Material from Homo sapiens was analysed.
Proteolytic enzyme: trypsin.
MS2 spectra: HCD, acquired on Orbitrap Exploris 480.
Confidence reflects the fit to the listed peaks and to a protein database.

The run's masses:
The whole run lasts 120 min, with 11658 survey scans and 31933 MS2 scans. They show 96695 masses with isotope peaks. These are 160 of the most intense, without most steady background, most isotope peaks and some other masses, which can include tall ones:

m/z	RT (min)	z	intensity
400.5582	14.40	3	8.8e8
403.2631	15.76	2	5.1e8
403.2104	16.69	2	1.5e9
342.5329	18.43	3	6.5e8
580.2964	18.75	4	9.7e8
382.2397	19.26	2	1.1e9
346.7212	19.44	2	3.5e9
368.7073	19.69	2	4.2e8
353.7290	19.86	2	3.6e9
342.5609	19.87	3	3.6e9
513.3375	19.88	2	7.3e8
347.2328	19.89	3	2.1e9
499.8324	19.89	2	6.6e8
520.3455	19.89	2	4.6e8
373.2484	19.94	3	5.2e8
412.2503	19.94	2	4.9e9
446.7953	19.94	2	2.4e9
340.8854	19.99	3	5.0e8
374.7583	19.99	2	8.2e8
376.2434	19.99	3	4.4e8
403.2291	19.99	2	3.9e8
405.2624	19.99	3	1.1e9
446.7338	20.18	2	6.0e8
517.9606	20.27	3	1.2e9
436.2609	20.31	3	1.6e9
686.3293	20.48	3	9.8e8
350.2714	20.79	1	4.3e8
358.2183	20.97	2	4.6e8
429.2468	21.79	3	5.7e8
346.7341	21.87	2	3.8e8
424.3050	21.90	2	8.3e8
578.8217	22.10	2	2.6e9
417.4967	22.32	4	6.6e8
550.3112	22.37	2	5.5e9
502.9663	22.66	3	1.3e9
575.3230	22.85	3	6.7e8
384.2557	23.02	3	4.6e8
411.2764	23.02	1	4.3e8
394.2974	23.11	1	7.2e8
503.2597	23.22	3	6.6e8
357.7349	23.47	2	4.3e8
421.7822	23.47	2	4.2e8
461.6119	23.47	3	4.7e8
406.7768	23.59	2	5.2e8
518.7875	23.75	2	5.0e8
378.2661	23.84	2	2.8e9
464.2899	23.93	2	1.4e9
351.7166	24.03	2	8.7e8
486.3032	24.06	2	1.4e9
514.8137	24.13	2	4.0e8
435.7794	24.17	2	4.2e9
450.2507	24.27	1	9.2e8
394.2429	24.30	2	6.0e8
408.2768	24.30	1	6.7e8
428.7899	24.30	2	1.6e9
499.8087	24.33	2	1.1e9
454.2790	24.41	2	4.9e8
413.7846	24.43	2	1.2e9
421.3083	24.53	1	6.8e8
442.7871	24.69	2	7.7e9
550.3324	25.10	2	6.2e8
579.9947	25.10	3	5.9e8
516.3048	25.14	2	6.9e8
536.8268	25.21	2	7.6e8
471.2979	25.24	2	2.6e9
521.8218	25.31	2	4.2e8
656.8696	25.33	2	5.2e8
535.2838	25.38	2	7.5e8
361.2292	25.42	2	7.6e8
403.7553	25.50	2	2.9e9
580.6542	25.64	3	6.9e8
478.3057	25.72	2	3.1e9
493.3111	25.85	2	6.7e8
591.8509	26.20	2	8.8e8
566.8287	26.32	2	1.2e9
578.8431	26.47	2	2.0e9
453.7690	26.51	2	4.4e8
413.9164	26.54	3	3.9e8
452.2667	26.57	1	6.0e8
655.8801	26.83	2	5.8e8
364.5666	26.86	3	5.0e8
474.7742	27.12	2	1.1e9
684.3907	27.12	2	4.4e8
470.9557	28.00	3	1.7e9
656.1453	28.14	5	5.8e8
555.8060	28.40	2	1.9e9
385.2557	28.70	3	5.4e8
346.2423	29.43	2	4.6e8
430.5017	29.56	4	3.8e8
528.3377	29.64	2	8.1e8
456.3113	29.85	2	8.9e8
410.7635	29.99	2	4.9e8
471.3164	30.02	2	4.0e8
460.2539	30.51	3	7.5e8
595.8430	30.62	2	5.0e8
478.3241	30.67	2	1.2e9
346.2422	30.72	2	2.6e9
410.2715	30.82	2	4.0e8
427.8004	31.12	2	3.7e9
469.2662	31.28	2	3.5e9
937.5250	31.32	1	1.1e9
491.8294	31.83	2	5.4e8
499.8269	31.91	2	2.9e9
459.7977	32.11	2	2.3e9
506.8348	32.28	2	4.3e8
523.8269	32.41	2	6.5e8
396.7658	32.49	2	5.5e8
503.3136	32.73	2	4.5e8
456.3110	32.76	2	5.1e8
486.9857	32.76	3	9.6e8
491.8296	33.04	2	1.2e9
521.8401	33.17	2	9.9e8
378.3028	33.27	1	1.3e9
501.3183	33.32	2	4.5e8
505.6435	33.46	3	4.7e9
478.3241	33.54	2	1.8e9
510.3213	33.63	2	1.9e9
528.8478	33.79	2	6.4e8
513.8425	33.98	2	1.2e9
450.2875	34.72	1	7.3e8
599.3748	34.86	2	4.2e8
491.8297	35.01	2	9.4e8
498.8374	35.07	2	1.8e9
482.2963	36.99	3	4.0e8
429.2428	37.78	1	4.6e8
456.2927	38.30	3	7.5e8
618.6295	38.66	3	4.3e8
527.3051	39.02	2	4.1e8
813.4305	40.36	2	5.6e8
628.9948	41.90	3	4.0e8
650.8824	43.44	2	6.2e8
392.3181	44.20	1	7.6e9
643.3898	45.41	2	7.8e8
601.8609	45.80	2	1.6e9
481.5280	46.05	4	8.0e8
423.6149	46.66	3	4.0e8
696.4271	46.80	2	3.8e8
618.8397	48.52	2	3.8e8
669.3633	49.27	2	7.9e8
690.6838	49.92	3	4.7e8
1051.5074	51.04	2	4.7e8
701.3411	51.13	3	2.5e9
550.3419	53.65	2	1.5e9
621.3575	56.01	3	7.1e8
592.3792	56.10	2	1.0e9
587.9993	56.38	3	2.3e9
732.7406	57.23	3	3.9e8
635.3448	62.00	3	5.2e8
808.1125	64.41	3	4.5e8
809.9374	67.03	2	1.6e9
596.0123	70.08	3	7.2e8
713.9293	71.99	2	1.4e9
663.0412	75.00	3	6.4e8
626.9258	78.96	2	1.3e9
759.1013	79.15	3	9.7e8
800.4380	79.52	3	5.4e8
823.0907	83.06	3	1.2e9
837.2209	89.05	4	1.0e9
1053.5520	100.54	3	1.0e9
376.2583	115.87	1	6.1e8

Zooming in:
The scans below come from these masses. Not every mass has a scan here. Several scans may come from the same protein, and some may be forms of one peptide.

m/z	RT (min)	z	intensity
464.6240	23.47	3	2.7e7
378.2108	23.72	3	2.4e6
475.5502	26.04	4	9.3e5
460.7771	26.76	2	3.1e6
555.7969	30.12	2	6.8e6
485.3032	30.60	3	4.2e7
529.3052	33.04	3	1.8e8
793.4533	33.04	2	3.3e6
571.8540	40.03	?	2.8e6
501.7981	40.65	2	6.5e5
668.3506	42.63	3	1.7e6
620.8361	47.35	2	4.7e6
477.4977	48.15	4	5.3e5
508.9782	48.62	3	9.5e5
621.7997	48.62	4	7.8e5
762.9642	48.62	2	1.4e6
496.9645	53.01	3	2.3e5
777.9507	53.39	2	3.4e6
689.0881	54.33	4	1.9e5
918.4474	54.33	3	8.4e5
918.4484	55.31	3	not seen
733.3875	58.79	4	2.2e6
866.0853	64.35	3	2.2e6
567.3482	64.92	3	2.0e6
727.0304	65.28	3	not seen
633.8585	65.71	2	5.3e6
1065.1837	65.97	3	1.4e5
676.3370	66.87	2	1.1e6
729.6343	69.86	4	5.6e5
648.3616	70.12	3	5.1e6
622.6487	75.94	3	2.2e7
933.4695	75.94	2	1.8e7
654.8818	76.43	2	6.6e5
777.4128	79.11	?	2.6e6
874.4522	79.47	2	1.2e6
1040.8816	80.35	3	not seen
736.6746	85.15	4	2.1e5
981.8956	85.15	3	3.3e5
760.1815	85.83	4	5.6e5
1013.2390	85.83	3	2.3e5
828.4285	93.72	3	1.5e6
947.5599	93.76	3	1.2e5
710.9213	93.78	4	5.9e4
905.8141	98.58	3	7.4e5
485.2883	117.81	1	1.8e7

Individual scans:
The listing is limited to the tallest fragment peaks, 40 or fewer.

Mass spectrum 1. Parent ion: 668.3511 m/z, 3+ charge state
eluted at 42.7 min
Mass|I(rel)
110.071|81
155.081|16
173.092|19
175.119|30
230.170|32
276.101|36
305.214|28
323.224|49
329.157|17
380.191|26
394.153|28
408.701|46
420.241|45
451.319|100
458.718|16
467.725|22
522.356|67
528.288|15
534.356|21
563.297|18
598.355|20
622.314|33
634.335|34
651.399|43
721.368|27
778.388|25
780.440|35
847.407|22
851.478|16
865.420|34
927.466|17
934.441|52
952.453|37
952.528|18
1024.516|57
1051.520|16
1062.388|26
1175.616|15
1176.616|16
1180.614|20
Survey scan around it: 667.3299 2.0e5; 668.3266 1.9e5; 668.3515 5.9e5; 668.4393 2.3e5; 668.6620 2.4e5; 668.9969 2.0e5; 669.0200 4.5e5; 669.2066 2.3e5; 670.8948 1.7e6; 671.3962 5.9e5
What each peak is:
- internal TA-H2O, 155.081
- internal TA, 173.092
- whole tag, 305.214
- y1, 451.319
- y2, 522.356
- b2, 563.297
- b3, 634.335
- y3, 651.399
- b4, 721.368
- b5, 778.388
- y4, 780.440
- b6-H2O, 847.407
- y5, 851.478
- b6, 865.420
- b7-H2O, 934.441
- b7, 952.453
- y6, 952.528
- b8, 1051.520
Peptide call: (+304.21)-EEASGSSVTAEEAK(+304.21) (confidence 99%)
From: X-ray repair cross-complementing protein 5 (XRCC5, P13010)

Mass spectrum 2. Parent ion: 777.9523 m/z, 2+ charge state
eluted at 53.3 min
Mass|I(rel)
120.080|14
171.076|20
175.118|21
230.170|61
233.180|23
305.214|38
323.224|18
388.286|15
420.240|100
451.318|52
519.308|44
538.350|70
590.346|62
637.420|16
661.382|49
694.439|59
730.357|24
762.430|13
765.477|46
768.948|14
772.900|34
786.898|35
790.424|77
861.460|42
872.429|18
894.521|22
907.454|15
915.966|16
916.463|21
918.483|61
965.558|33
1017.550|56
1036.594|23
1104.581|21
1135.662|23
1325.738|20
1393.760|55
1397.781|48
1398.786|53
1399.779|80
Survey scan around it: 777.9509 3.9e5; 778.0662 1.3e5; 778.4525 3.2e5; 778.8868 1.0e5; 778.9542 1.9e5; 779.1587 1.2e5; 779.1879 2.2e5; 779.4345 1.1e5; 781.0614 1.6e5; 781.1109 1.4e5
What each peak is:
- whole tag, 305.214
- b1, 420.240
- y1, 451.318
- b2, 519.308
- y2, 538.350
- b3, 590.346
- y3, 637.420
- b4, 661.382
- y4, 694.439
- a5, 762.430
- y5, 765.477
- prec-H2O 2+, 768.948
- b5, 790.424
- b6, 861.460
- y6, 894.521
- b7, 918.483
- y7, 965.558
- b8, 1017.550
- y8, 1036.594
- b9, 1104.581
- y9, 1135.662
Peptide call: (+304.21)-DVAAEAGVSK(+304.21) (confidence 99%)
From: Cartilage acidic protein 1 (CRTAC1, Q9NQ79)

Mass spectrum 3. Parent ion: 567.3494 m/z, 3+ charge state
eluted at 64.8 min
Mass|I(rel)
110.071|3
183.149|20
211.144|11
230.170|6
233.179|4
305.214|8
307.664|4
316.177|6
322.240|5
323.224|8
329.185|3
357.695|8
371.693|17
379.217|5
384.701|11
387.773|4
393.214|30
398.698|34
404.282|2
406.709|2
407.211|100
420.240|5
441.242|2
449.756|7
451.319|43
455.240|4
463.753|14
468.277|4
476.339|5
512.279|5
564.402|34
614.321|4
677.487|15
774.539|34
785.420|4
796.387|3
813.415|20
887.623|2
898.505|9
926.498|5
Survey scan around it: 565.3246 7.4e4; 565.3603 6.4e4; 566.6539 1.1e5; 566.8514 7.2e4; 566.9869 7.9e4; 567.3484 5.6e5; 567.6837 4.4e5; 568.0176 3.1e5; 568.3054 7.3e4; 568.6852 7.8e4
What each peak is:
- whole tag, 305.214
- y4 2+, 387.773
- y1, 451.319
- y2, 564.402
- y3, 677.487
- y4, 774.539
- a4, 785.420
- b4, 813.415
- y5, 887.623
- a5, 898.505
- b5, 926.498
Peptide call: (+304.21)-FM(+15.99)VDIPIIK(+304.21) (confidence 80%)
From: Putative uncharacterized protein PRO1933 (PRO1933, Q9H354), if the peptide is right

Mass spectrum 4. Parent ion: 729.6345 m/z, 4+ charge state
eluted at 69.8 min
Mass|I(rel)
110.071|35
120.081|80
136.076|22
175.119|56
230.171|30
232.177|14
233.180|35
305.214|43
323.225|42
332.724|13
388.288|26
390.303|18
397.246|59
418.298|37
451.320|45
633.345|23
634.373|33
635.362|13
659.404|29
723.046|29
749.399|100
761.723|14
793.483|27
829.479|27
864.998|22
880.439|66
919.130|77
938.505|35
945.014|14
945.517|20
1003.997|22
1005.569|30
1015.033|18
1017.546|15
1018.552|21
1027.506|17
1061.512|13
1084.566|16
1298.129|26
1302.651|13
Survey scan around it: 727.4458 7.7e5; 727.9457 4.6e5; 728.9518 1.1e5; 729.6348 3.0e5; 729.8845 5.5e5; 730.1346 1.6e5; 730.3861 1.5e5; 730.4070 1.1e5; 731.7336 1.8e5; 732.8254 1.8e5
What each peak is:
- imm. F, 120.081
- imm. Y, 136.076
- y1, 175.119
- whole tag, 305.214
- y3 2+, 332.724
- a1, 390.303
- y4 2+, 397.246
- b1, 418.298
- b3, 634.373
- y13 3+, 723.046
- b4, 749.399
- y4, 793.483
- y9 2+, 829.479
- y10 2+, 864.998
- b5, 880.439
- y11 2+, 945.014
- y11 2+ isotope, 945.517
- y6, 1005.569
- y12 2+, 1018.552
- b6, 1027.506
Peptide call: (+304.21)-ITDN(+0.98)MFC(+57.02)AGYK(+304.21)PDEGK(+304.21)R (confidence 98%)
From: Prothrombin (F2, P00734)

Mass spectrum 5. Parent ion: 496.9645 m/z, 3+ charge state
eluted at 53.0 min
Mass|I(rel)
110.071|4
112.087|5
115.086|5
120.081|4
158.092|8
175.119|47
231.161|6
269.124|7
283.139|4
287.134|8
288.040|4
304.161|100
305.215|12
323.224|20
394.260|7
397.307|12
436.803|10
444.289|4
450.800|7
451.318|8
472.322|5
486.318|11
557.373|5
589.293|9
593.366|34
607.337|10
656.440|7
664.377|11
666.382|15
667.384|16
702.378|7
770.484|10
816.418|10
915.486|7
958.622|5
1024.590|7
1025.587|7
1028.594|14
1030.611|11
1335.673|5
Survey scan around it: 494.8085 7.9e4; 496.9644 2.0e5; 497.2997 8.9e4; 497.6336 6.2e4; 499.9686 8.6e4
What each peak is:
- imm. R-NH3, 112.087
- y1-NH3, 158.092
- y1, 175.119
- b1 2+, 231.161
- y2-NH3, 287.134
- y2, 304.161
- whole tag, 305.215
- b4 2+, 394.260
- b5 2+, 450.800
- b6 2+, 486.318
- b2-NH3, 557.373
- y5, 589.293
- b8 2+, 593.366
- b3-NH3, 656.440
- y6, 702.378
- b4-NH3, 770.484
- y7, 816.418
- y8, 915.486
Peptide call: (+304.21)-RLVNIAVDER (confidence 99%)
From: Cartilage acidic protein 1 (CRTAC1, Q9NQ79)

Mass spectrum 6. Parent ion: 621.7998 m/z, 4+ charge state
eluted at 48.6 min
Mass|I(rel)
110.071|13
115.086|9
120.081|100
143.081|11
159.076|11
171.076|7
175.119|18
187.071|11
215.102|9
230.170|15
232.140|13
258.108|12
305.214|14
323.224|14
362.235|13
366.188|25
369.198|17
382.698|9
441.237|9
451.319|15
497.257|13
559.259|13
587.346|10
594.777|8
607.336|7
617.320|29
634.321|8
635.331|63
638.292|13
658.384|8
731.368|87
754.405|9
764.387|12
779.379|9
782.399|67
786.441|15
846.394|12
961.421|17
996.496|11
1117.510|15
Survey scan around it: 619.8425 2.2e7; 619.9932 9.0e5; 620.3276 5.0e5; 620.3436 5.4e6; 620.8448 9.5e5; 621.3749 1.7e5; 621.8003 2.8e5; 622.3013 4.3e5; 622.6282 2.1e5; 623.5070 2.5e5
What each peak is:
- imm. H, 110.071
- internal AA-CO, 115.086
- imm. F, 120.081
- internal AA, 143.081
- internal GT, 159.076
- y1, 175.119
- internal DA, 187.071
- internal VD, 215.102
- y2, 232.140
- internal DAA, 258.108
- whole tag, 305.214
- b1, 362.235
- y6 2+, 366.188
- y3, 369.198
- y4, 497.257
- y10 2+, 559.259
- y11 2+, 594.777
- a4, 607.336
- b4-H2O, 617.320
- y5, 634.321
- b4, 635.331
- y12 2+, 638.292
- y6, 731.368
- a5, 754.405
- b5-H2O, 764.387
- b5, 782.399
- y7, 846.394
- y8, 961.421
- b7, 996.496
- y10, 1117.510
Peptide call: (+304.21)-GDGTFVDAAASAGVDDPHQHGR (confidence 99%)
From: Cartilage acidic protein 1 (CRTAC1, Q9NQ79)

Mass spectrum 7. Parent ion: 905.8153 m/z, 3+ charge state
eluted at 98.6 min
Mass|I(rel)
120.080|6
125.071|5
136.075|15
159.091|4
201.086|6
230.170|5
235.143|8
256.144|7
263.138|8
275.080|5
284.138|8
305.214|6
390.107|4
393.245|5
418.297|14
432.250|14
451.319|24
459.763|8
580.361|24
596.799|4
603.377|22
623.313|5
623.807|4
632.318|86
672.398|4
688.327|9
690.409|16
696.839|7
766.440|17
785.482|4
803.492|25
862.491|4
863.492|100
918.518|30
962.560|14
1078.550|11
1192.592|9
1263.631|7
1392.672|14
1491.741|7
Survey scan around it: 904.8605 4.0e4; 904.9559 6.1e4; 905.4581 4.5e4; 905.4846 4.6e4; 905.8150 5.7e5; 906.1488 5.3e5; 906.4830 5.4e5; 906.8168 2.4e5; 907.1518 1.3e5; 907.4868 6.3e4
What each peak is:
- imm. Y, 136.075
- imm. W, 159.091
- internal AE, 201.086
- internal VY-CO, 235.143
- internal PW-CO, 256.144
- internal VY, 263.138
- internal C(+57.02)N, 275.080
- internal PW, 284.138
- whole tag, 305.214
- internal DC(+57.02)N, 390.107
- b1, 418.297
- y4 2+, 432.250
- y1, 451.319
- y2, 580.361
- b3, 603.377
- b4-H2O, 672.398
- b4, 690.409
- y3, 766.440
- b5-H2O, 785.482
- b5, 803.492
- y4, 863.492
- b6, 918.518
- y5, 962.560
- b7, 1078.550
- b8, 1192.592
- b9, 1263.631
- b10, 1392.672
- b11, 1491.741
Peptide call: (+304.21)-LGQSLDC(+57.02)NAEVYVVPWEK(+304.21) (confidence 99%)
From: Kininogen-1 (KNG1, P01042)

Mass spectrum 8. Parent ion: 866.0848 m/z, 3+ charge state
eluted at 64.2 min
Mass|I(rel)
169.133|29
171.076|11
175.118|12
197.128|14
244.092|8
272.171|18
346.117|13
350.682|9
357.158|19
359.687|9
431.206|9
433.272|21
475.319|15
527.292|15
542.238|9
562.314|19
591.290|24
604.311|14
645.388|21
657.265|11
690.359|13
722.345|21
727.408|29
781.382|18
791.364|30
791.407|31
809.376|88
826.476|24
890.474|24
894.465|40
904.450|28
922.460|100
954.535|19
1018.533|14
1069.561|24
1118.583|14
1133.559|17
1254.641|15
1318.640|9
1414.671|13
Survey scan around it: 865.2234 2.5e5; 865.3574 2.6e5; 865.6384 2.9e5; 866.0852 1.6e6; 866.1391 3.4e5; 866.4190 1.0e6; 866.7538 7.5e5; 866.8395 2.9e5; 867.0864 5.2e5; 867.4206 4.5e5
What each peak is:
- internal PV-CO, 169.133
- y1, 175.118
- internal PV, 197.128
- internal QD, 244.092
- y2, 272.171
- internal C(+57.02)GQ, 346.117
- internal PVC(+57.02), 357.158
- b1, 433.272
- y5-CH4SO, 527.292
- internal PVC(+57.02)GQ, 542.238
- b2, 562.314
- y5, 591.290
- internal PVC(+57.02)GQD, 657.265
- y6, 690.359
- b3, 722.345
- y7-CH4SO, 727.408
- a4, 781.382
- b4-H2O, 791.364
- y7, 791.407
- b4, 809.376
- y8-CH4SO, 826.476
- y8, 890.474
- a5, 894.465
- b5-H2O, 904.450
- b5, 922.460
- y9-CH4SO, 954.535
- y9, 1018.533
- y10-CH4SO, 1069.561
- b7, 1118.583
- y10, 1133.559
- y12-CH4SO, 1254.641
- y12, 1318.640
- y13-CH4SO, 1414.671
Peptide call: (+304.21)-QEC(+57.02)SIPVC(+57.02)GQDQVTVAM(+15.99)TPR (confidence 99%)
From: Prothrombin (F2, P00734)

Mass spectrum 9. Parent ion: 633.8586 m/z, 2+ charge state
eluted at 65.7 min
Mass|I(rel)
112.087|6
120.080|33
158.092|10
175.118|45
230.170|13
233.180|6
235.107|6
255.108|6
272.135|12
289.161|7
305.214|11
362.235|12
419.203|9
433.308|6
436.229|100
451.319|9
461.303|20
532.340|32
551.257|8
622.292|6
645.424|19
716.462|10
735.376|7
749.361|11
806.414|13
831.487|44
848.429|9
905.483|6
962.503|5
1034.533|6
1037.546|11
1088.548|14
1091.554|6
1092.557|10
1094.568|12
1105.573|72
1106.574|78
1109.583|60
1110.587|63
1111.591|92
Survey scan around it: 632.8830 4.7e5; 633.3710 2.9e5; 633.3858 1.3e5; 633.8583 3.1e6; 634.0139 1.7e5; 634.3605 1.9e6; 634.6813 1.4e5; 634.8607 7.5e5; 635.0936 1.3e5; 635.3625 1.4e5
What each peak is:
- imm. R-NH3, 112.087
- imm. F, 120.080
- y1-NH3, 158.092
- y1, 175.118
- y2-NH3, 272.135
- y2, 289.161
- whole tag, 305.214
- b1, 362.235
- y3-NH3, 419.203
- a2, 433.308
- y3, 436.229
- b2, 461.303
- b3, 532.340
- y4, 551.257
- y5, 622.292
- b4, 645.424
- b5, 716.462
- y6, 735.376
- y7, 806.414
- b6, 831.487
- y8, 905.483
Peptide call: (+304.21)-GVALADFNR (confidence 99%)
From: Cartilage acidic protein 1 (CRTAC1, Q9NQ79)

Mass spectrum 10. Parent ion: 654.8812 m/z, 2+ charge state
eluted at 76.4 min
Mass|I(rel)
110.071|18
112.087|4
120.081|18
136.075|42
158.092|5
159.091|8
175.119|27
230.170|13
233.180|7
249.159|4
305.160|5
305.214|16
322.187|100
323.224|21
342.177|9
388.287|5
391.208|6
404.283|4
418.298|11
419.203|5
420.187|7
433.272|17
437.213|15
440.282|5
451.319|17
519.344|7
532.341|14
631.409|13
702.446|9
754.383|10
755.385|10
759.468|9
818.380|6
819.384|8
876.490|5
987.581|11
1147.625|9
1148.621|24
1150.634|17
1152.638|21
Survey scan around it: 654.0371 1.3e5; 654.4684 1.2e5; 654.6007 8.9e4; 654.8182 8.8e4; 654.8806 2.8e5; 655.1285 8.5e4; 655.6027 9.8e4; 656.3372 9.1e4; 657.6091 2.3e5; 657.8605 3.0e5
What each peak is:
- imm. R-NH3, 112.087
- imm. F, 120.081
- y1-NH3, 158.092
- y1, 175.119
- y2-NH3, 305.160
- whole tag, 305.214
- y2, 322.187
- y3-H2O, 419.203
- y3-NH3, 420.187
- b1, 433.272
- y3, 437.213
- b2, 532.341
- b3, 631.409
- b4, 702.446
- b5, 759.468
- y8, 876.490
- b7, 987.581
Peptide call: (+304.21)-QVVAGLN(+0.98)FR (confidence 99%)
From: Kininogen-1 (KNG1, P01042)

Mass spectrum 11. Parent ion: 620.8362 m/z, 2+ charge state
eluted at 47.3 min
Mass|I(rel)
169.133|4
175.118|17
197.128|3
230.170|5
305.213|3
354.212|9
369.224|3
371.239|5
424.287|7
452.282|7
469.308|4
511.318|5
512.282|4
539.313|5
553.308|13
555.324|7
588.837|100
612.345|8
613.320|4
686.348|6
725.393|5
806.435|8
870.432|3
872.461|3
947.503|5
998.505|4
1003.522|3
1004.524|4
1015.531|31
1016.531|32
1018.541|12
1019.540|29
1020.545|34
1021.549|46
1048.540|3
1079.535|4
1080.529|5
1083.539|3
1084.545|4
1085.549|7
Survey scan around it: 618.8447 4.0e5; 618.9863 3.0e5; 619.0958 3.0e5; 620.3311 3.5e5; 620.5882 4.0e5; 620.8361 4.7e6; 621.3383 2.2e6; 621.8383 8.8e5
What each peak is:
- y1, 175.118
- whole tag, 305.213
- y3-NH3, 354.212
- y3, 371.239
- a1, 424.287
- b1, 452.282
- a2, 511.318
- b2, 539.313
- y5, 555.324
- prec-CH4SO 2+, 588.837
- b3, 686.348
- y7-CH4SO, 725.393
- b5-CH4SO, 806.435
- b5, 870.432
- b7-H2O, 1048.540
Peptide call: (+304.21)-FSM(+15.99)PSPVR (confidence 98%)
From: Cartilage acidic protein 1 (CRTAC1, Q9NQ79)

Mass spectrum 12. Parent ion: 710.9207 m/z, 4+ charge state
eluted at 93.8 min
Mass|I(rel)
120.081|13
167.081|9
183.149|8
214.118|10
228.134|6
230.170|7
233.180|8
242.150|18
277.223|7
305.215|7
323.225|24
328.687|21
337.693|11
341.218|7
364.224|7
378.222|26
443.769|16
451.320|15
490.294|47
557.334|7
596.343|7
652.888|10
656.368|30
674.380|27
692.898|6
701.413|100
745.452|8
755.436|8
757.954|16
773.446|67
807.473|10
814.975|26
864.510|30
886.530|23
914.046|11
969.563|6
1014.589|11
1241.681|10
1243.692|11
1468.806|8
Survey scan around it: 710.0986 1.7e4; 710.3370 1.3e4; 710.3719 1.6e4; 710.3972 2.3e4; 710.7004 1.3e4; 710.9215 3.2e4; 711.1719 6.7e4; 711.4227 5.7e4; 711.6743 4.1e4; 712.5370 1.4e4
What each peak is:
- internal VN, 214.118
- internal QV, 228.134
- internal LQ, 242.150
- whole tag, 305.215
- internal VLQ, 341.218
- y1, 451.320
- b2, 490.294
- y7 2+, 596.343
- y8 2+, 652.888
- b4-H2O, 656.368
- b4, 674.380
- y9-NH3 2+, 692.898
- y9 2+, 701.413
- a5, 745.452
- b5-H2O, 755.436
- y10 2+, 757.954
- b5, 773.446
- y4, 807.473
- y11 2+, 814.975
- y12 2+, 864.510
- b6, 886.530
- y13 2+, 914.046
- y14-NH3 2+, 969.563
- b7, 1014.589
Peptide call: (+304.21)-GQPSVLQVVNLPIVERPVC(+57.02)K(+304.21) (confidence 99%)
From: Prothrombin (F2, P00734)

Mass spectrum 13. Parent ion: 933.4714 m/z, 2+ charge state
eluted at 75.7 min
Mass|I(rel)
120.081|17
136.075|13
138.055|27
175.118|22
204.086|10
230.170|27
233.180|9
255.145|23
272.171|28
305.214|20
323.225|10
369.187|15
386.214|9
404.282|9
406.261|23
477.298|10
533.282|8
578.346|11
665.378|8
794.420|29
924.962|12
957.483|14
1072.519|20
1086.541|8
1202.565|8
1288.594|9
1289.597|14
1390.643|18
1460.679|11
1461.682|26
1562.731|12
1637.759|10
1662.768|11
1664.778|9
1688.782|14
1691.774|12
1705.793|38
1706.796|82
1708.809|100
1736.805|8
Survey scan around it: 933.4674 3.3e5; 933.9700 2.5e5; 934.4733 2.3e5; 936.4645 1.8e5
What each peak is:
- imm. F, 120.081
- imm. Y, 136.075
- y1, 175.118
- y2-NH3, 255.145
- y2, 272.171
- whole tag, 305.214
- y3-NH3, 369.187
- y3, 386.214
- b1, 406.261
- b2, 477.298
- y4, 533.282
- b3, 578.346
- b4, 665.378
- b5, 794.420
- prec-NH3 2+, 924.962
- b6, 957.483
- y8, 1072.519
- y10, 1288.594
- y10 isotope, 1289.597
- y12, 1460.679
Peptide call: (+304.21)-TATSEYQTFFNPR (confidence 99%)
From: Prothrombin (F2, P00734)

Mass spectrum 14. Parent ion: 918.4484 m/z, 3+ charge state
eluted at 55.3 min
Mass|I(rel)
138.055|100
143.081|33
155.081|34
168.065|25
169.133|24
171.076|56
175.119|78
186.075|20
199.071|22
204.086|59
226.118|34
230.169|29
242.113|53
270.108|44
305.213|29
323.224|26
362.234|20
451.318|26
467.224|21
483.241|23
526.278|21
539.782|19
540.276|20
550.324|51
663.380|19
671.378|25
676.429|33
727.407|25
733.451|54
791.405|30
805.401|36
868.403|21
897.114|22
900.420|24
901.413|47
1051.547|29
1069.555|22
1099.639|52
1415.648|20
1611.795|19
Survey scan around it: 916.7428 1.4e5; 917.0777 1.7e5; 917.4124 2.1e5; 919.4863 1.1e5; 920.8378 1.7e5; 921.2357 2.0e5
What each peak is:
- y1, 175.119
- whole tag, 305.213
- b5 2+, 483.241
- b6 2+, 539.782
- y7-CH4SO, 727.407
- y7, 791.405
- b12 2+, 868.403
- prec-CH4SO 3+, 897.114
- y10-CH4SO, 1069.555
- y13-CH4SO, 1415.648
Peptide call: (+304.21)-RQEC(+57.02)SIPVC(+57.02)GQ(+0.98)DQVTVAM(+15.99)TPR (confidence 35%); alternatively (+304.21)-RQ(+0.98)EC(+57.02)SIPVC(+57.02)GQDQVTVAM(+15.99)TPR (confidence 10%)
From: Prothrombin (F2, P00734), if the peptide is right

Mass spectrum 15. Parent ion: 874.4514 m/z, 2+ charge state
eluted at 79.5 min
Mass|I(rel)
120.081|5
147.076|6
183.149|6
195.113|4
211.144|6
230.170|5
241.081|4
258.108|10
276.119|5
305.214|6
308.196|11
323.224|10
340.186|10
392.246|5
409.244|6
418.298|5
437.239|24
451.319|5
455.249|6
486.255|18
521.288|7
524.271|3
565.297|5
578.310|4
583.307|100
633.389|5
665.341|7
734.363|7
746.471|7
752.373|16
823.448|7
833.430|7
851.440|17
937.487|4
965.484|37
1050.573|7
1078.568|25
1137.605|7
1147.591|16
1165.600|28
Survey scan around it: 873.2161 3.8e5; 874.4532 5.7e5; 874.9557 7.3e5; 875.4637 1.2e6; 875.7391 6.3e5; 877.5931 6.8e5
What each peak is:
- y1, 147.076
- internal PL-CO, 183.149
- internal PP, 195.113
- internal PL, 211.144
- y2-H2O, 258.108
- y2, 276.119
- whole tag, 305.214
- internal PPL, 308.196
- internal PLE, 340.186
- b1, 392.246
- internal PPLE, 437.239
- y4, 486.255
- b2, 521.288
- y5-H2O, 565.297
- b3, 578.310
- y5, 583.307
- b4, 665.341
- b5-H2O, 734.363
- b5, 752.373
- a6, 823.448
- b6-H2O, 833.430
- b6, 851.440
- a7, 937.487
- b7, 965.484
- a8, 1050.573
- b8, 1078.568
- a9, 1137.605
- b9-H2O, 1147.591
- b9, 1165.600
Peptide call: (+304.21)-SEGSSVNLSPPLEQ (confidence 99%)
From: Prothrombin (F2, P00734)

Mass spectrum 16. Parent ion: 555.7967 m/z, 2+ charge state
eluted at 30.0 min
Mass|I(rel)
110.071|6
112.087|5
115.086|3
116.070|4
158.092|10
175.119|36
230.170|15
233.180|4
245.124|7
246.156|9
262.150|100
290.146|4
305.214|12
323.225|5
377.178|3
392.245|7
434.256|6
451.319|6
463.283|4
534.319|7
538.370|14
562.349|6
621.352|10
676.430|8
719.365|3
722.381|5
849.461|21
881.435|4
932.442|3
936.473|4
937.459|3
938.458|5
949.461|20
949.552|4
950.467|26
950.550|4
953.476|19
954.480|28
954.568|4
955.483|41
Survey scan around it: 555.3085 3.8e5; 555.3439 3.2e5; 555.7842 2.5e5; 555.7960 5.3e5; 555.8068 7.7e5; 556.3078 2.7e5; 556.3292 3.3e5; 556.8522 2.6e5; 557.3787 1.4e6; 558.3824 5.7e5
What each peak is:
- imm. R-NH3, 112.087
- y1-NH3, 158.092
- y1, 175.119
- y2, 290.146
- whole tag, 305.214
- b1, 392.245
- b3, 562.349
- b4, 722.381
- b6, 936.473
Peptide call: (+304.21)-SVAC(+57.02)VDR (confidence 98%)
From: Cartilage acidic protein 1 (CRTAC1, Q9NQ79)

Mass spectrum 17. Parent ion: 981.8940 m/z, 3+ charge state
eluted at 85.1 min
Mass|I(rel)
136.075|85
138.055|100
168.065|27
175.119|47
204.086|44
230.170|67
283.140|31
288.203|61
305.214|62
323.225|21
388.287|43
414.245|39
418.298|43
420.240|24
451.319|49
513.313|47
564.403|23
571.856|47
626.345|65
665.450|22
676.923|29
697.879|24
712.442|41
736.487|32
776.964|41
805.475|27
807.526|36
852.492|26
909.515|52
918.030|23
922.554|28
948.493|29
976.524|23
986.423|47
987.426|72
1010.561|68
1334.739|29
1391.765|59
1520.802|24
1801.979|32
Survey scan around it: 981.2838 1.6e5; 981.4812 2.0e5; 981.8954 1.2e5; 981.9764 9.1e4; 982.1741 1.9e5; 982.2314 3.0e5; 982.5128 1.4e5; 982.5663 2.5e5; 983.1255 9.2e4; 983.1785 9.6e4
What each peak is:
- imm. Y, 136.075
- y1, 175.119
- internal GPQ, 283.140
- whole tag, 305.214
- y4, 414.245
- b1, 418.298
- y5, 513.313
- b4 2+, 571.856
- b6 2+, 676.923
- b7 2+, 712.442
- b8 2+, 776.964
- b9 2+, 805.475
- y8, 852.492
- y9, 909.515
- b11 2+, 918.030
- y10, 1010.561
- y13, 1334.739
- y14, 1391.765
- y15, 1520.802
- y18, 1801.979
Peptide call: (+304.21)-IYEK(+304.21)PLAEGPQVTGPIEVPAAR (confidence 99%)
From: Cysteine-rich protein 2 (CRIP2, P52943)

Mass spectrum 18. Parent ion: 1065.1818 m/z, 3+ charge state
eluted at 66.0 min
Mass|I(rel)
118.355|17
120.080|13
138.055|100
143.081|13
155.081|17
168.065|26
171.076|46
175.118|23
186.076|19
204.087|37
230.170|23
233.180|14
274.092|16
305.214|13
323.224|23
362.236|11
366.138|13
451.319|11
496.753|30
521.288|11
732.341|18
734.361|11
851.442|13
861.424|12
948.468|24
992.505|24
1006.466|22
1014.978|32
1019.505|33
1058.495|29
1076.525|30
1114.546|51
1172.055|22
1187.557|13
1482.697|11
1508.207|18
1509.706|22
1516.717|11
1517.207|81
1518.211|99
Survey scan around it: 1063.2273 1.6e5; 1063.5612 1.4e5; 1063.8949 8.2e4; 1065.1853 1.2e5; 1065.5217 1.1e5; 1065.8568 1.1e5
What each peak is:
- y1, 175.118
- whole tag, 305.214
- y8 2+, 496.753
- b2, 521.288
- y12 2+, 732.341
- b5-H2O, 734.361
- b6, 851.442
- y8, 992.505
- y17-NH3 2+, 1006.466
- y17 2+, 1014.978
- y18 2+, 1058.495
- y20 2+, 1172.055
- y10-NH3, 1187.557
Peptide call: (+304.21)-SEGSSVNLSPPLEQ(+0.98)C(+57.02)VPDRGQQYQGR (confidence 80%); alternatively (+304.21)-SEGSSVN(+0.98)LSPPLEQC(+57.02)VPDRGQQYQGR (confidence 5%)
From: Prothrombin (F2, P00734)

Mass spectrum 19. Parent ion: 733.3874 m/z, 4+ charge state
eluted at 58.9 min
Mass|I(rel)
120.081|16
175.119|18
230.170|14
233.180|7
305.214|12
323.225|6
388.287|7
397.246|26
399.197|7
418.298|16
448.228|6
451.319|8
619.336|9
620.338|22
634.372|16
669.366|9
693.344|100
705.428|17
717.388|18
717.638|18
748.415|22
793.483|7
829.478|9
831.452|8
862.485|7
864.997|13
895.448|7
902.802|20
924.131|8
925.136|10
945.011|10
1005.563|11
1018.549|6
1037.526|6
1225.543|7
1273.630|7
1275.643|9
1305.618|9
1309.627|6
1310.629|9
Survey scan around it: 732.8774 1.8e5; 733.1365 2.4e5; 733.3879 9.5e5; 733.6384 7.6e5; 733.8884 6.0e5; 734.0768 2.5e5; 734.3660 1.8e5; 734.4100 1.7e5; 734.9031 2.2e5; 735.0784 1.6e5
Compared with scan 4, the neutral mass is about 15.01 Da heavier. Recurring here: that scan's y1, y4, y4 2+, y6, y9 2+, y10 2+, y11 2+ and y12 2+. Shifted by that mass: scan 4's b5 to 895.448.
What each peak is:
- imm. F, 120.081
- y1, 175.119
- whole tag, 305.214
- y4 2+, 397.246
- b1, 418.298
- b3, 634.372
- prec-CH4SO 4+, 717.388
- prec-CH4SO 4+ isotope, 717.638
- b4, 748.415
- y4, 793.483
- y9 2+, 829.478
- b5-CH4SO, 831.452
- y10 2+, 864.997
- b5, 895.448
- y11 2+, 945.011
- y6, 1005.563
- y12 2+, 1018.549
Peptide call: (+304.21)-ITDNM(+15.99)FC(+57.02)AGYK(+304.21)PDEGK(+304.21)R (confidence 99%)
From: Prothrombin (F2, P00734)

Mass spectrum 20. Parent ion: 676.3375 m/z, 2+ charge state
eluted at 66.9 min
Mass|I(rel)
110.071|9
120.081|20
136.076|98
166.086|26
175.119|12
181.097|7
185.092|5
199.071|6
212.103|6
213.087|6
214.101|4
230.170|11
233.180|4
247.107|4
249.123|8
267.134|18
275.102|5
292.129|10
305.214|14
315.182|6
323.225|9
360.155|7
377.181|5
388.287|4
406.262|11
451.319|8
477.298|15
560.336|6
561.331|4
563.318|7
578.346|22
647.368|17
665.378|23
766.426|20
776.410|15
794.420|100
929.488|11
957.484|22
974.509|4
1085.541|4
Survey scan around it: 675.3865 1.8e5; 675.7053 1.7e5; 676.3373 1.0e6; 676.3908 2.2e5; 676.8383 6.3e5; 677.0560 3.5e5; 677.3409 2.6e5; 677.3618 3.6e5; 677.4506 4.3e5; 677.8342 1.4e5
Compared with scan 13, the neutral mass is about 514.27 Da lighter. Recurring here: that scan's b1, b2, b3, b4, b5 and b6.
What each peak is:
- imm. F, 120.081
- imm. Y, 136.076
- y1, 166.086
- y2-H2O, 249.123
- y2, 267.134
- internal YQ, 292.129
- whole tag, 305.214
- y3-H2O, 377.181
- b1, 406.262
- b2, 477.298
- b3-H2O, 560.336
- b3, 578.346
- b4-H2O, 647.368
- b4, 665.378
- a5, 766.426
- b5-H2O, 776.410
- b5, 794.420
- a6, 929.488
- b6, 957.484
- b7, 1085.541
Peptide call: (+304.21)-TATSEYQTF (confidence 99%)
From: Prothrombin (F2, P00734)

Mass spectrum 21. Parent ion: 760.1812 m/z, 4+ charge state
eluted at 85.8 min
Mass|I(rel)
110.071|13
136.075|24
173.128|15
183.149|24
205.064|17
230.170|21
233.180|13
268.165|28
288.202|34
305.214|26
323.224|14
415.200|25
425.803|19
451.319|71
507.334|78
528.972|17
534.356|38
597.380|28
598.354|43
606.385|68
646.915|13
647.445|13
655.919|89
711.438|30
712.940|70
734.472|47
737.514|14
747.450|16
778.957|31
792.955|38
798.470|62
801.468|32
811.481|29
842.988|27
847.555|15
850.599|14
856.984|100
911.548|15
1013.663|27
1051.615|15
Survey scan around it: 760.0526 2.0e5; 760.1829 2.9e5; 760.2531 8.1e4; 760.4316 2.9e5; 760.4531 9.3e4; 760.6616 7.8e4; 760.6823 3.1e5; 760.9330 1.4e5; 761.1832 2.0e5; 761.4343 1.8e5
What each peak is:
- imm. Y, 136.075
- internal GM(+15.99), 205.064
- internal PLG, 268.165
- whole tag, 305.214
- internal PLGM(+15.99), 415.200
- b2 2+, 425.803
- y1, 451.319
- b3 2+, 507.334
- y2-CH4SO, 534.356
- b5-H2O 2+, 597.380
- y2, 598.354
- b5 2+, 606.385
- b6-H2O 2+, 646.915
- b6 2+, 655.919
- y3, 711.438
- b7 2+, 712.940
- y4-CH4SO, 734.472
- b1, 737.514
- b8 2+, 792.955
- y4, 798.470
- y5-CH4SO, 847.555
- b2, 850.599
- b9 2+, 856.984
- y5, 911.548
- b3, 1013.663
- y7-CH4SO, 1051.615
Peptide call: (+304.21)-K(+304.21)IYPTVNC(+57.02)QPLGM(+15.99)ISLM(+15.99)K(+304.21) (confidence 99%)
From: Kininogen-1 (KNG1, P01042)

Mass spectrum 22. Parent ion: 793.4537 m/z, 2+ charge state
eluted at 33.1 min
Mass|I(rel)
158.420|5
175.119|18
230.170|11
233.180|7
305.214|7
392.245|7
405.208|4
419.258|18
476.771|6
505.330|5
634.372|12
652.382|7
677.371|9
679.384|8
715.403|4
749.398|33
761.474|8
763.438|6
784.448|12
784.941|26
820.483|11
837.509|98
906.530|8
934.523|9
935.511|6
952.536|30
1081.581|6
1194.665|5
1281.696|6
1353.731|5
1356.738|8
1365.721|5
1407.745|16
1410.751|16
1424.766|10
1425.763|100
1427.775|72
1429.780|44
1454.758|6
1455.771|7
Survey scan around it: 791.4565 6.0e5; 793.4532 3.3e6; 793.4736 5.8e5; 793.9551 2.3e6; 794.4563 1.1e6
What each peak is:
- y1, 175.119
- whole tag, 305.214
- b1, 392.245
- y3, 405.208
- y4 2+, 419.258
- y5 2+, 476.771
- b2, 505.330
- b3, 634.372
- b4, 749.398
- prec-H2O 2+, 784.448
- prec-NH3 2+, 784.941
- y4-NH3, 820.483
- y4, 837.509
- y5-H2O, 934.523
- y5-NH3, 935.511
- y5, 952.536
- y6, 1081.581
- y7, 1194.665
Peptide call: (+304.21)-SLEDK(+304.21)TER (confidence 99%)
From: Prothrombin (F2, P00734)

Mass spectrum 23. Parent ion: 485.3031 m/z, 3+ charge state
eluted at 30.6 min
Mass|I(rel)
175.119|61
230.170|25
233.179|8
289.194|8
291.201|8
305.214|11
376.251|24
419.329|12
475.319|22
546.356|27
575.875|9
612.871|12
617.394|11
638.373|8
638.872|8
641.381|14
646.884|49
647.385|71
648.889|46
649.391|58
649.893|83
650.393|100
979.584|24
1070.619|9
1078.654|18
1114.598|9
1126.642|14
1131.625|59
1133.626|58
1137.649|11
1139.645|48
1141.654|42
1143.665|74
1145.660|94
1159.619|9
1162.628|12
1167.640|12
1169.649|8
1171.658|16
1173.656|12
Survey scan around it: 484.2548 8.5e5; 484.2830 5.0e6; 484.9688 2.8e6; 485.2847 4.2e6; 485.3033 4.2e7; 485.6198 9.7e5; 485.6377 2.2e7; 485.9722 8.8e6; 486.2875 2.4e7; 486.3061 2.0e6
What each peak is:
- y1, 175.119
- whole tag, 305.214
- b1, 376.251
- b2, 475.319
- b3, 546.356
- b4, 617.394
- y6, 979.584
- y7, 1078.654
Peptide call: (+304.21)-AVAASK(+304.21)E(+14.02)R (confidence 80%)
From: Histone H1.4 (H1-4, P10412) (or a close relative), if the peptide is right

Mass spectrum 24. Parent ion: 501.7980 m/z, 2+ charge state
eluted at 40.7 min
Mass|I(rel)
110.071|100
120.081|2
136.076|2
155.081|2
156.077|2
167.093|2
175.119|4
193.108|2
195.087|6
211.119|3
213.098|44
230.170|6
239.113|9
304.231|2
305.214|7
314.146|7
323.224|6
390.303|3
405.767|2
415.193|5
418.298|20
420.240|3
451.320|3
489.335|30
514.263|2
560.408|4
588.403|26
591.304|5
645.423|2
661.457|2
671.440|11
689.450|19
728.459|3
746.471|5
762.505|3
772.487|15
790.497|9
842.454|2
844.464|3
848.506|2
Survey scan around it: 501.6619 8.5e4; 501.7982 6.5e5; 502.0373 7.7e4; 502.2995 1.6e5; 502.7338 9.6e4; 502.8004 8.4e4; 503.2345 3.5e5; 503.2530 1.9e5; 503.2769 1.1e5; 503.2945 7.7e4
What each peak is:
- imm. H, 110.071
- y2-H2O, 195.087
- internal TH-CO, 211.119
- y2, 213.098
- internal TH, 239.113
- whole tag, 305.214
- y3, 314.146
- a1, 390.303
- y4, 415.193
- b1, 418.298
- b2, 489.335
- y5, 514.263
- a3, 560.408
- b3, 588.403
- a4, 661.457
- b4-H2O, 671.440
- b4, 689.450
- a5, 762.505
- b5-H2O, 772.487
- b5, 790.497
Peptide call: (+304.21)-LAVTTHG (confidence 98%)
From: Prothrombin (F2, P00734)

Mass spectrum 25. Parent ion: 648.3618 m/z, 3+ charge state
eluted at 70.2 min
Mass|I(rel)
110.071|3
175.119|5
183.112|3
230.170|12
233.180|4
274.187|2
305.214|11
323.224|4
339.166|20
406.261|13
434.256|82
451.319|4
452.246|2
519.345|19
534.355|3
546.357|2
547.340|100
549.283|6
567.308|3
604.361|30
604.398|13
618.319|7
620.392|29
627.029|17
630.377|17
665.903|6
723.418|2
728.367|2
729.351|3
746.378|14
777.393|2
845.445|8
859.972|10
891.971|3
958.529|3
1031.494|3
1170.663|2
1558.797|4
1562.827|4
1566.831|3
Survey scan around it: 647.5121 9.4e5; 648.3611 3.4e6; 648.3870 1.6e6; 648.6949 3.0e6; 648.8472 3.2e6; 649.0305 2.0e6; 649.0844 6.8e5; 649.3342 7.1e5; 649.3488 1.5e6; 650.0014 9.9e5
What each peak is:
- whole tag, 305.214
- a1, 406.261
- b1, 434.256
- y1, 451.319
- y2-CH4SO, 534.355
- b2, 549.283
- prec-CH4SO 3+, 627.029
- b4, 777.393
- b6-NH3, 1031.494
Peptide call: (+304.21)-EN(+0.98)LDRDIALM(+15.99)K(+304.21) (confidence 50%)
From: Prothrombin (F2, P00734), if the peptide is right

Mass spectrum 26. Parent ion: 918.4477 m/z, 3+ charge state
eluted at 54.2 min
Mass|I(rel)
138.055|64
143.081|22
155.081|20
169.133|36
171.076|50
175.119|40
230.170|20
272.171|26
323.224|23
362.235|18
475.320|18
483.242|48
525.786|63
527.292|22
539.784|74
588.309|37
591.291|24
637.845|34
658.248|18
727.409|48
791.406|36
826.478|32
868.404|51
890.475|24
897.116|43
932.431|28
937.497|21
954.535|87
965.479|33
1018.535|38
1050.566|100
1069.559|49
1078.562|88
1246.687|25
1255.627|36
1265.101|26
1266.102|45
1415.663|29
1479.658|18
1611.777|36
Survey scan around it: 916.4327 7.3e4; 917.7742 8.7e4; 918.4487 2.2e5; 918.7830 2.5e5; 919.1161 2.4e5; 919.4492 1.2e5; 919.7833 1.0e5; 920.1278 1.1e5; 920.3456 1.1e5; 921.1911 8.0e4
Relative to scan 8, this peptide measures about 157.09 Da heavier. Shared peaks include that scan's y1, y2, y5, y7, y8 and y9.
What each peak is:
- y1, 175.119
- y2, 272.171
- b5 2+, 483.242
- y5-CH4SO, 527.292
- b6 2+, 539.784
- b7 2+, 588.309
- y5, 591.291
- b8 2+, 637.845
- internal PVC(+57.02)GQ(+0.98)D, 658.248
- y7-CH4SO, 727.409
- y7, 791.406
- y8-CH4SO, 826.478
- b12 2+, 868.404
- y8, 890.475
- prec-CH4SO 3+, 897.116
- b13 2+, 932.431
- y9-CH4SO, 954.535
- b5, 965.479
- y9, 1018.535
- a6, 1050.566
- y10-CH4SO, 1069.559
- b6, 1078.562
- y12-CH4SO, 1255.627
- y13-CH4SO, 1415.663
- y13, 1479.658
- y15-CH4SO, 1611.777
Peptide call: (+304.21)-RQEC(+57.02)SIPVC(+57.02)GQ(+0.98)DQVTVAM(+15.99)TPR (confidence 90%)
From: Prothrombin (F2, P00734)

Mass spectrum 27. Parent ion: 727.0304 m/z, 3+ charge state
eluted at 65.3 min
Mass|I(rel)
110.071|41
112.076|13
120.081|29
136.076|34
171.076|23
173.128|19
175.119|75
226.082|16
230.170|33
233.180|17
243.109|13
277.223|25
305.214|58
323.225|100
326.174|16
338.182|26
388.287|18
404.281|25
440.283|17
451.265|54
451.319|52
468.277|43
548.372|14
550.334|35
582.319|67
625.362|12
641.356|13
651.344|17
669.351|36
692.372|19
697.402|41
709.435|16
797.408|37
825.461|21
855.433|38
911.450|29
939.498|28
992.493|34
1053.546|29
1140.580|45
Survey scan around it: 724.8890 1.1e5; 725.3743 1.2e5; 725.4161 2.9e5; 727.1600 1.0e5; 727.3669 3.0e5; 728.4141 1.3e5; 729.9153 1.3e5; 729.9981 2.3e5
What each peak is:
- imm. F, 120.081
- imm. Y, 136.076
- y1, 175.119
- internal QN, 243.109
- whole tag, 305.214
- y2, 338.182
- a1, 440.283
- y3, 451.265
- b1, 468.277
- y4, 550.334
- b2, 582.319
- a3, 641.356
- b3-H2O, 651.344
- b3, 669.351
- y5, 697.402
- b4, 797.408
- y6, 825.461
- b5, 911.450
- y7, 939.498
- y8, 1053.546
- y9, 1140.580
Peptide call: (+304.21)-YNSQNQSNNQFVLYR (confidence 99%)
From: Kininogen-1 (KNG1, P01042)

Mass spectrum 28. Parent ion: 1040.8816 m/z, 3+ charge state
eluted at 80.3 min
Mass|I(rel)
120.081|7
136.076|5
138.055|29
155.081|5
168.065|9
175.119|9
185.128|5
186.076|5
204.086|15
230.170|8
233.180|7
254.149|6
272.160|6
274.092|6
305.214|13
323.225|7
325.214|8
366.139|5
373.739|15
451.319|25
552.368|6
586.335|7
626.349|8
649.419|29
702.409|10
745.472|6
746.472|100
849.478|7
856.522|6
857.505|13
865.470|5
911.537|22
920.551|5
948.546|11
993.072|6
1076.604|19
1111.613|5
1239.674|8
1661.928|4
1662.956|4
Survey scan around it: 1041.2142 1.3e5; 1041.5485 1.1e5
What each peak is:
- imm. F, 120.081
- imm. Y, 136.076
- internal PG, 155.081
- b2, 185.128
- b3-H2O, 254.149
- b3, 272.160
- whole tag, 305.214
- y3 2+, 325.214
- y4 2+, 373.739
- y1, 451.319
- y2, 552.368
- y3, 649.419
- internal PGK(+304.21)D, 702.409
- y4, 746.472
- internal PGK(+304.21)DF, 849.478
- y5-H2O, 856.522
- y5-NH3, 857.505
- y11 2+, 911.537
- internal PGK(+304.21)DFV, 948.546
- y12 2+, 993.072
Peptide call: IASFSQNC(+57.02)DIYPGK(+304.21)DFVQPPTK(+304.21) (confidence 90%)
From: Kininogen-1 (KNG1, P01042)

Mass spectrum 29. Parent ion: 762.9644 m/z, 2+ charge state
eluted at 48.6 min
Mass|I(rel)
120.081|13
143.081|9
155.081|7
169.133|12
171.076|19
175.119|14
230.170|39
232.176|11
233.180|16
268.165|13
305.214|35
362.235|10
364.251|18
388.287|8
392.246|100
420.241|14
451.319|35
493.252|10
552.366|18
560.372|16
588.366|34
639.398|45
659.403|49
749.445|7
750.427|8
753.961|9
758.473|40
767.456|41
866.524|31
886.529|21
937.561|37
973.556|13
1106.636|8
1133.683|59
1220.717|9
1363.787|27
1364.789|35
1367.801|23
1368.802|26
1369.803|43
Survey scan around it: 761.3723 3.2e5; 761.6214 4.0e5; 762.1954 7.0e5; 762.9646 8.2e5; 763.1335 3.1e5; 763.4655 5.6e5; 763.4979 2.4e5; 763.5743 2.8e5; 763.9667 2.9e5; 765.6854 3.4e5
What each peak is:
- internal PVA, 268.165
- whole tag, 305.214
- a1, 364.251
- b1, 392.246
- y1, 451.319
- y2, 552.366
- a3, 560.372
- b3, 588.366
- y3, 639.398
- b4, 659.403
- y4-H2O, 749.445
- y4-NH3, 750.427
- prec-H2O 2+, 753.961
- b5, 758.473
- y4, 767.456
- y5, 866.524
- b6, 886.529
- y6, 937.561
- b7, 973.556
- y8, 1133.683
Peptide call: (+304.21)-SPVAVQSTK(+304.21) (confidence 99%)
From: Delta(3,5)-Delta(2,4)-dienoyl-CoA isomerase, mitochondrial (ECH1, Q13011)

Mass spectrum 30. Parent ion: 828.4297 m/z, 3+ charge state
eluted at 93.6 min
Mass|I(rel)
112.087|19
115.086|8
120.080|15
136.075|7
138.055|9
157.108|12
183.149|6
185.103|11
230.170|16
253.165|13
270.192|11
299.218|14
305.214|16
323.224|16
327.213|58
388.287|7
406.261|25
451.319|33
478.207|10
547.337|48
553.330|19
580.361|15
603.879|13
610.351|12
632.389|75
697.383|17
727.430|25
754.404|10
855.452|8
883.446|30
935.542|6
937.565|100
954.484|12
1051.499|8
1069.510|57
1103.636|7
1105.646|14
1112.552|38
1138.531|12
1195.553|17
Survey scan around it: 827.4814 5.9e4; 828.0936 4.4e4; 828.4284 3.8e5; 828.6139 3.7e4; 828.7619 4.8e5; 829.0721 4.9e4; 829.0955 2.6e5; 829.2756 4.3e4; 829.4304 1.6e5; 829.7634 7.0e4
What each peak is:
- imm. R-NH3, 112.087
- imm. F, 120.080
- internal LR, 270.192
- whole tag, 305.214
- internal GLR, 327.213
- b1, 406.261
- y1, 451.319
- internal C(+47.98)GLR, 478.207
- y6 2+, 547.337
- b2, 553.330
- y2, 580.361
- y7 2+, 603.879
- b3, 610.351
- y8 2+, 632.389
- b4, 697.383
- y3, 727.430
- b5, 754.404
- a6, 855.452
- b6, 883.446
- y5, 937.565
- b7, 954.484
- b8-H2O, 1051.499
- b8, 1069.510
Peptide call: (+304.21)-TFGSGEADC(+47.98)GLRPLFEK(+304.21) (confidence 85%)
From: Prothrombin (F2, P00734)

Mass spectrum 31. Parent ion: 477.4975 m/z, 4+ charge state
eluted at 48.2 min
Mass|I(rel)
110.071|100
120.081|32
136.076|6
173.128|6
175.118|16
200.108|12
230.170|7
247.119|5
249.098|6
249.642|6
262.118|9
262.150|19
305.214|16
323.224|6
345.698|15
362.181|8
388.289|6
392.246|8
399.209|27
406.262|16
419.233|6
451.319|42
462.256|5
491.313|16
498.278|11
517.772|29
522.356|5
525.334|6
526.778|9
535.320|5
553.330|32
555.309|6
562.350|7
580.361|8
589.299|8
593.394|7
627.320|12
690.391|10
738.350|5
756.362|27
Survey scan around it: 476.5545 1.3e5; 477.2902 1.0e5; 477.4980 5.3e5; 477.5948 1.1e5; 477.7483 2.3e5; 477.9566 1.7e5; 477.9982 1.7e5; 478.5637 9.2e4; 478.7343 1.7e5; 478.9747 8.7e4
What each peak is:
- imm. H, 110.071
- imm. F, 120.081
- y1, 175.118
- y3 2+, 200.108
- y4 2+, 249.642
- internal FN, 262.118
- y2, 262.150
- whole tag, 305.214
- b3 2+, 345.698
- y3, 399.209
- b1, 406.262
- b4 2+, 419.233
- y4, 498.278
- b6-H2O 2+, 517.772
- a2, 525.334
- b6 2+, 526.778
- b2-H2O, 535.320
- b2, 553.330
- y5, 627.320
- b3, 690.391
- y6-H2O, 738.350
- y6, 756.362
Peptide call: (+304.21)-TFHFNTVEEVHSR (confidence 99%)
From: Leukocyte elastase inhibitor (SERPINB1, P30740)

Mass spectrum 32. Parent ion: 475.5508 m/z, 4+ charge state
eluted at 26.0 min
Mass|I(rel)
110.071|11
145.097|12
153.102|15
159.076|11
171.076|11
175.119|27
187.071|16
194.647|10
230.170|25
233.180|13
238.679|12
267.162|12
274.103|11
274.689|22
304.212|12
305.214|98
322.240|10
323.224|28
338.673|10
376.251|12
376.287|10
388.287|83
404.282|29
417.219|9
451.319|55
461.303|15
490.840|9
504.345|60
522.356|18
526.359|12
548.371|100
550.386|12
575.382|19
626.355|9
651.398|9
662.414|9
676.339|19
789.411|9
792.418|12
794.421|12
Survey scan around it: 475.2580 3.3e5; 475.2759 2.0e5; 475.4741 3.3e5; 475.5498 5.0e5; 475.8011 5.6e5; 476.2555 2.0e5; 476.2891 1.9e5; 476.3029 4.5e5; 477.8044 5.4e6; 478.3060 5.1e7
What each peak is:
- internal SGE, 274.103
- y2 2+, 274.689
- whole tag, 305.214
- y1, 451.319
- y3 2+, 490.840
- b2, 504.345
- y4 2+, 526.359
- y2, 548.371
- b3, 575.382
- b4, 662.414
Peptide call: K(+304.21)AASGEAK(+304.21)PK(+304.21) (confidence 95%)
From: Histone H1.4 (H1-4, P10412) (or a close relative)

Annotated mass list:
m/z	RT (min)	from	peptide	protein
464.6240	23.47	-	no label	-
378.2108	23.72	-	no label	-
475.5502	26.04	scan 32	K(+304.21)AASGEAK(+304.21)PK(+304.21)	H1-4 (or a close relative)
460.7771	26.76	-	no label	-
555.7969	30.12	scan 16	(+304.21)-SVAC(+57.02)VDR	CRTAC1
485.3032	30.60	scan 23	(+304.21)-AVAASK(+304.21)E(+14.02)R (uncertain)	H1-4 (or a close relative), if the peptide is right
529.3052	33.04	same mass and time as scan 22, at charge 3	(+304.21)-SLEDK(+304.21)TER	F2
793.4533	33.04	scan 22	(+304.21)-SLEDK(+304.21)TER	F2
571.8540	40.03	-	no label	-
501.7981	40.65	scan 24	(+304.21)-LAVTTHG	F2
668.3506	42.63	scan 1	(+304.21)-EEASGSSVTAEEAK(+304.21)	XRCC5
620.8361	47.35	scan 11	(+304.21)-FSM(+15.99)PSPVR	CRTAC1
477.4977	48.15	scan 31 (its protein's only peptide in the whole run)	(+304.21)-TFHFNTVEEVHSR	SERPINB1 (rests on one peptide)
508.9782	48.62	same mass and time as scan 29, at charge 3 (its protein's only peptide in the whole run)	(+304.21)-SPVAVQSTK(+304.21)	ECH1 (rests on one peptide)
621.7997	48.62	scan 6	(+304.21)-GDGTFVDAAASAGVDDPHQHGR	CRTAC1
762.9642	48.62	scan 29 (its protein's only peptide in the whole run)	(+304.21)-SPVAVQSTK(+304.21)	ECH1 (rests on one peptide)
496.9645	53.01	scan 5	(+304.21)-RLVNIAVDER	CRTAC1
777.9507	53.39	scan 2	(+304.21)-DVAAEAGVSK(+304.21)	CRTAC1
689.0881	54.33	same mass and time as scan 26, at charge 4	(+304.21)-RQEC(+57.02)SIPVC(+57.02)GQ(+0.98)DQVTVAM(+15.99)TPR	F2
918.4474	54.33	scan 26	(+304.21)-RQEC(+57.02)SIPVC(+57.02)GQ(+0.98)DQVTVAM(+15.99)TPR	F2
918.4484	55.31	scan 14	(+304.21)-RQEC(+57.02)SIPVC(+57.02)GQ(+0.98)DQVTVAM(+15.99)TPR (only a guess)	F2, if the peptide is right
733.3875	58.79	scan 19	(+304.21)-ITDNM(+15.99)FC(+57.02)AGYK(+304.21)PDEGK(+304.21)R	F2
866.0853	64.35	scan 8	(+304.21)-QEC(+57.02)SIPVC(+57.02)GQDQVTVAM(+15.99)TPR	F2
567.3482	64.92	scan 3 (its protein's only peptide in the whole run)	(+304.21)-FM(+15.99)VDIPIIK(+304.21) (uncertain)	PRO1933, if the peptide is right (rests on one peptide)
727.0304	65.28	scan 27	(+304.21)-YNSQNQSNNQFVLYR	KNG1
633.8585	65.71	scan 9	(+304.21)-GVALADFNR	CRTAC1
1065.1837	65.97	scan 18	(+304.21)-SEGSSVNLSPPLEQ(+0.98)C(+57.02)VPDRGQQYQGR (site uncertain)	F2
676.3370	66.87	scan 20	(+304.21)-TATSEYQTF	F2
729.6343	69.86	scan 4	(+304.21)-ITDN(+0.98)MFC(+57.02)AGYK(+304.21)PDEGK(+304.21)R	F2
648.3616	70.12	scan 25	(+304.21)-EN(+0.98)LDRDIALM(+15.99)K(+304.21) (only a guess)	F2, if the peptide is right
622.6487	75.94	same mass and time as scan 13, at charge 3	(+304.21)-TATSEYQTFFNPR	F2
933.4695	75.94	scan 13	(+304.21)-TATSEYQTFFNPR	F2
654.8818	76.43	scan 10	(+304.21)-QVVAGLN(+0.98)FR	KNG1
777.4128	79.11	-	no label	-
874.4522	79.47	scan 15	(+304.21)-SEGSSVNLSPPLEQ	F2
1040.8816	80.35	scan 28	IASFSQNC(+57.02)DIYPGK(+304.21)DFVQPPTK(+304.21)	KNG1
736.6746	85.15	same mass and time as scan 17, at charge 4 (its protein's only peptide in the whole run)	(+304.21)-IYEK(+304.21)PLAEGPQVTGPIEVPAAR	CRIP2 (rests on one peptide)
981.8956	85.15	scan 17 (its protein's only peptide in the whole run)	(+304.21)-IYEK(+304.21)PLAEGPQVTGPIEVPAAR	CRIP2 (rests on one peptide)
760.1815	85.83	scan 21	(+304.21)-K(+304.21)IYPTVNC(+57.02)QPLGM(+15.99)ISLM(+15.99)K(+304.21)	KNG1
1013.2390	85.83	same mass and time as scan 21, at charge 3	(+304.21)-K(+304.21)IYPTVNC(+57.02)QPLGM(+15.99)ISLM(+15.99)K(+304.21)	KNG1
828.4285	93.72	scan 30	(+304.21)-TFGSGEADC(+47.98)GLRPLFEK(+304.21)	F2
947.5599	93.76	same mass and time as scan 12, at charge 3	(+304.21)-GQPSVLQVVNLPIVERPVC(+57.02)K(+304.21)	F2
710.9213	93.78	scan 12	(+304.21)-GQPSVLQVVNLPIVERPVC(+57.02)K(+304.21)	F2
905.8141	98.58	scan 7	(+304.21)-LGQSLDC(+57.02)NAEVYVVPWEK(+304.21)	KNG1
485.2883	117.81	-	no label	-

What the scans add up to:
- Scans 2, 5, 6, 9, 11 and 16: 6 peptides of Cartilage acidic protein 1 (CRTAC1, Q9NQ79). These scans cover residues 91-100, 179-185, 227-236, 272-302 and 339-346 of its 661 residues.
- Scans 4, 8, 12, 13, 15, 18, 19, 20, 22, 24, 26 and 30: 11 peptides of Prothrombin (F2, P00734). These scans cover residues 178-231, 315-344, 346-353, 518-537 and 544-560 of its 622 residues. Scans 14 and 25 may belong here too.
- Scans 7, 10, 21, 27 and 28: 5 peptides of Kininogen-1 (KNG1, P01042). These scans cover residues 44-58, 188-196, 241-262 and 345-380 of its 644 residues.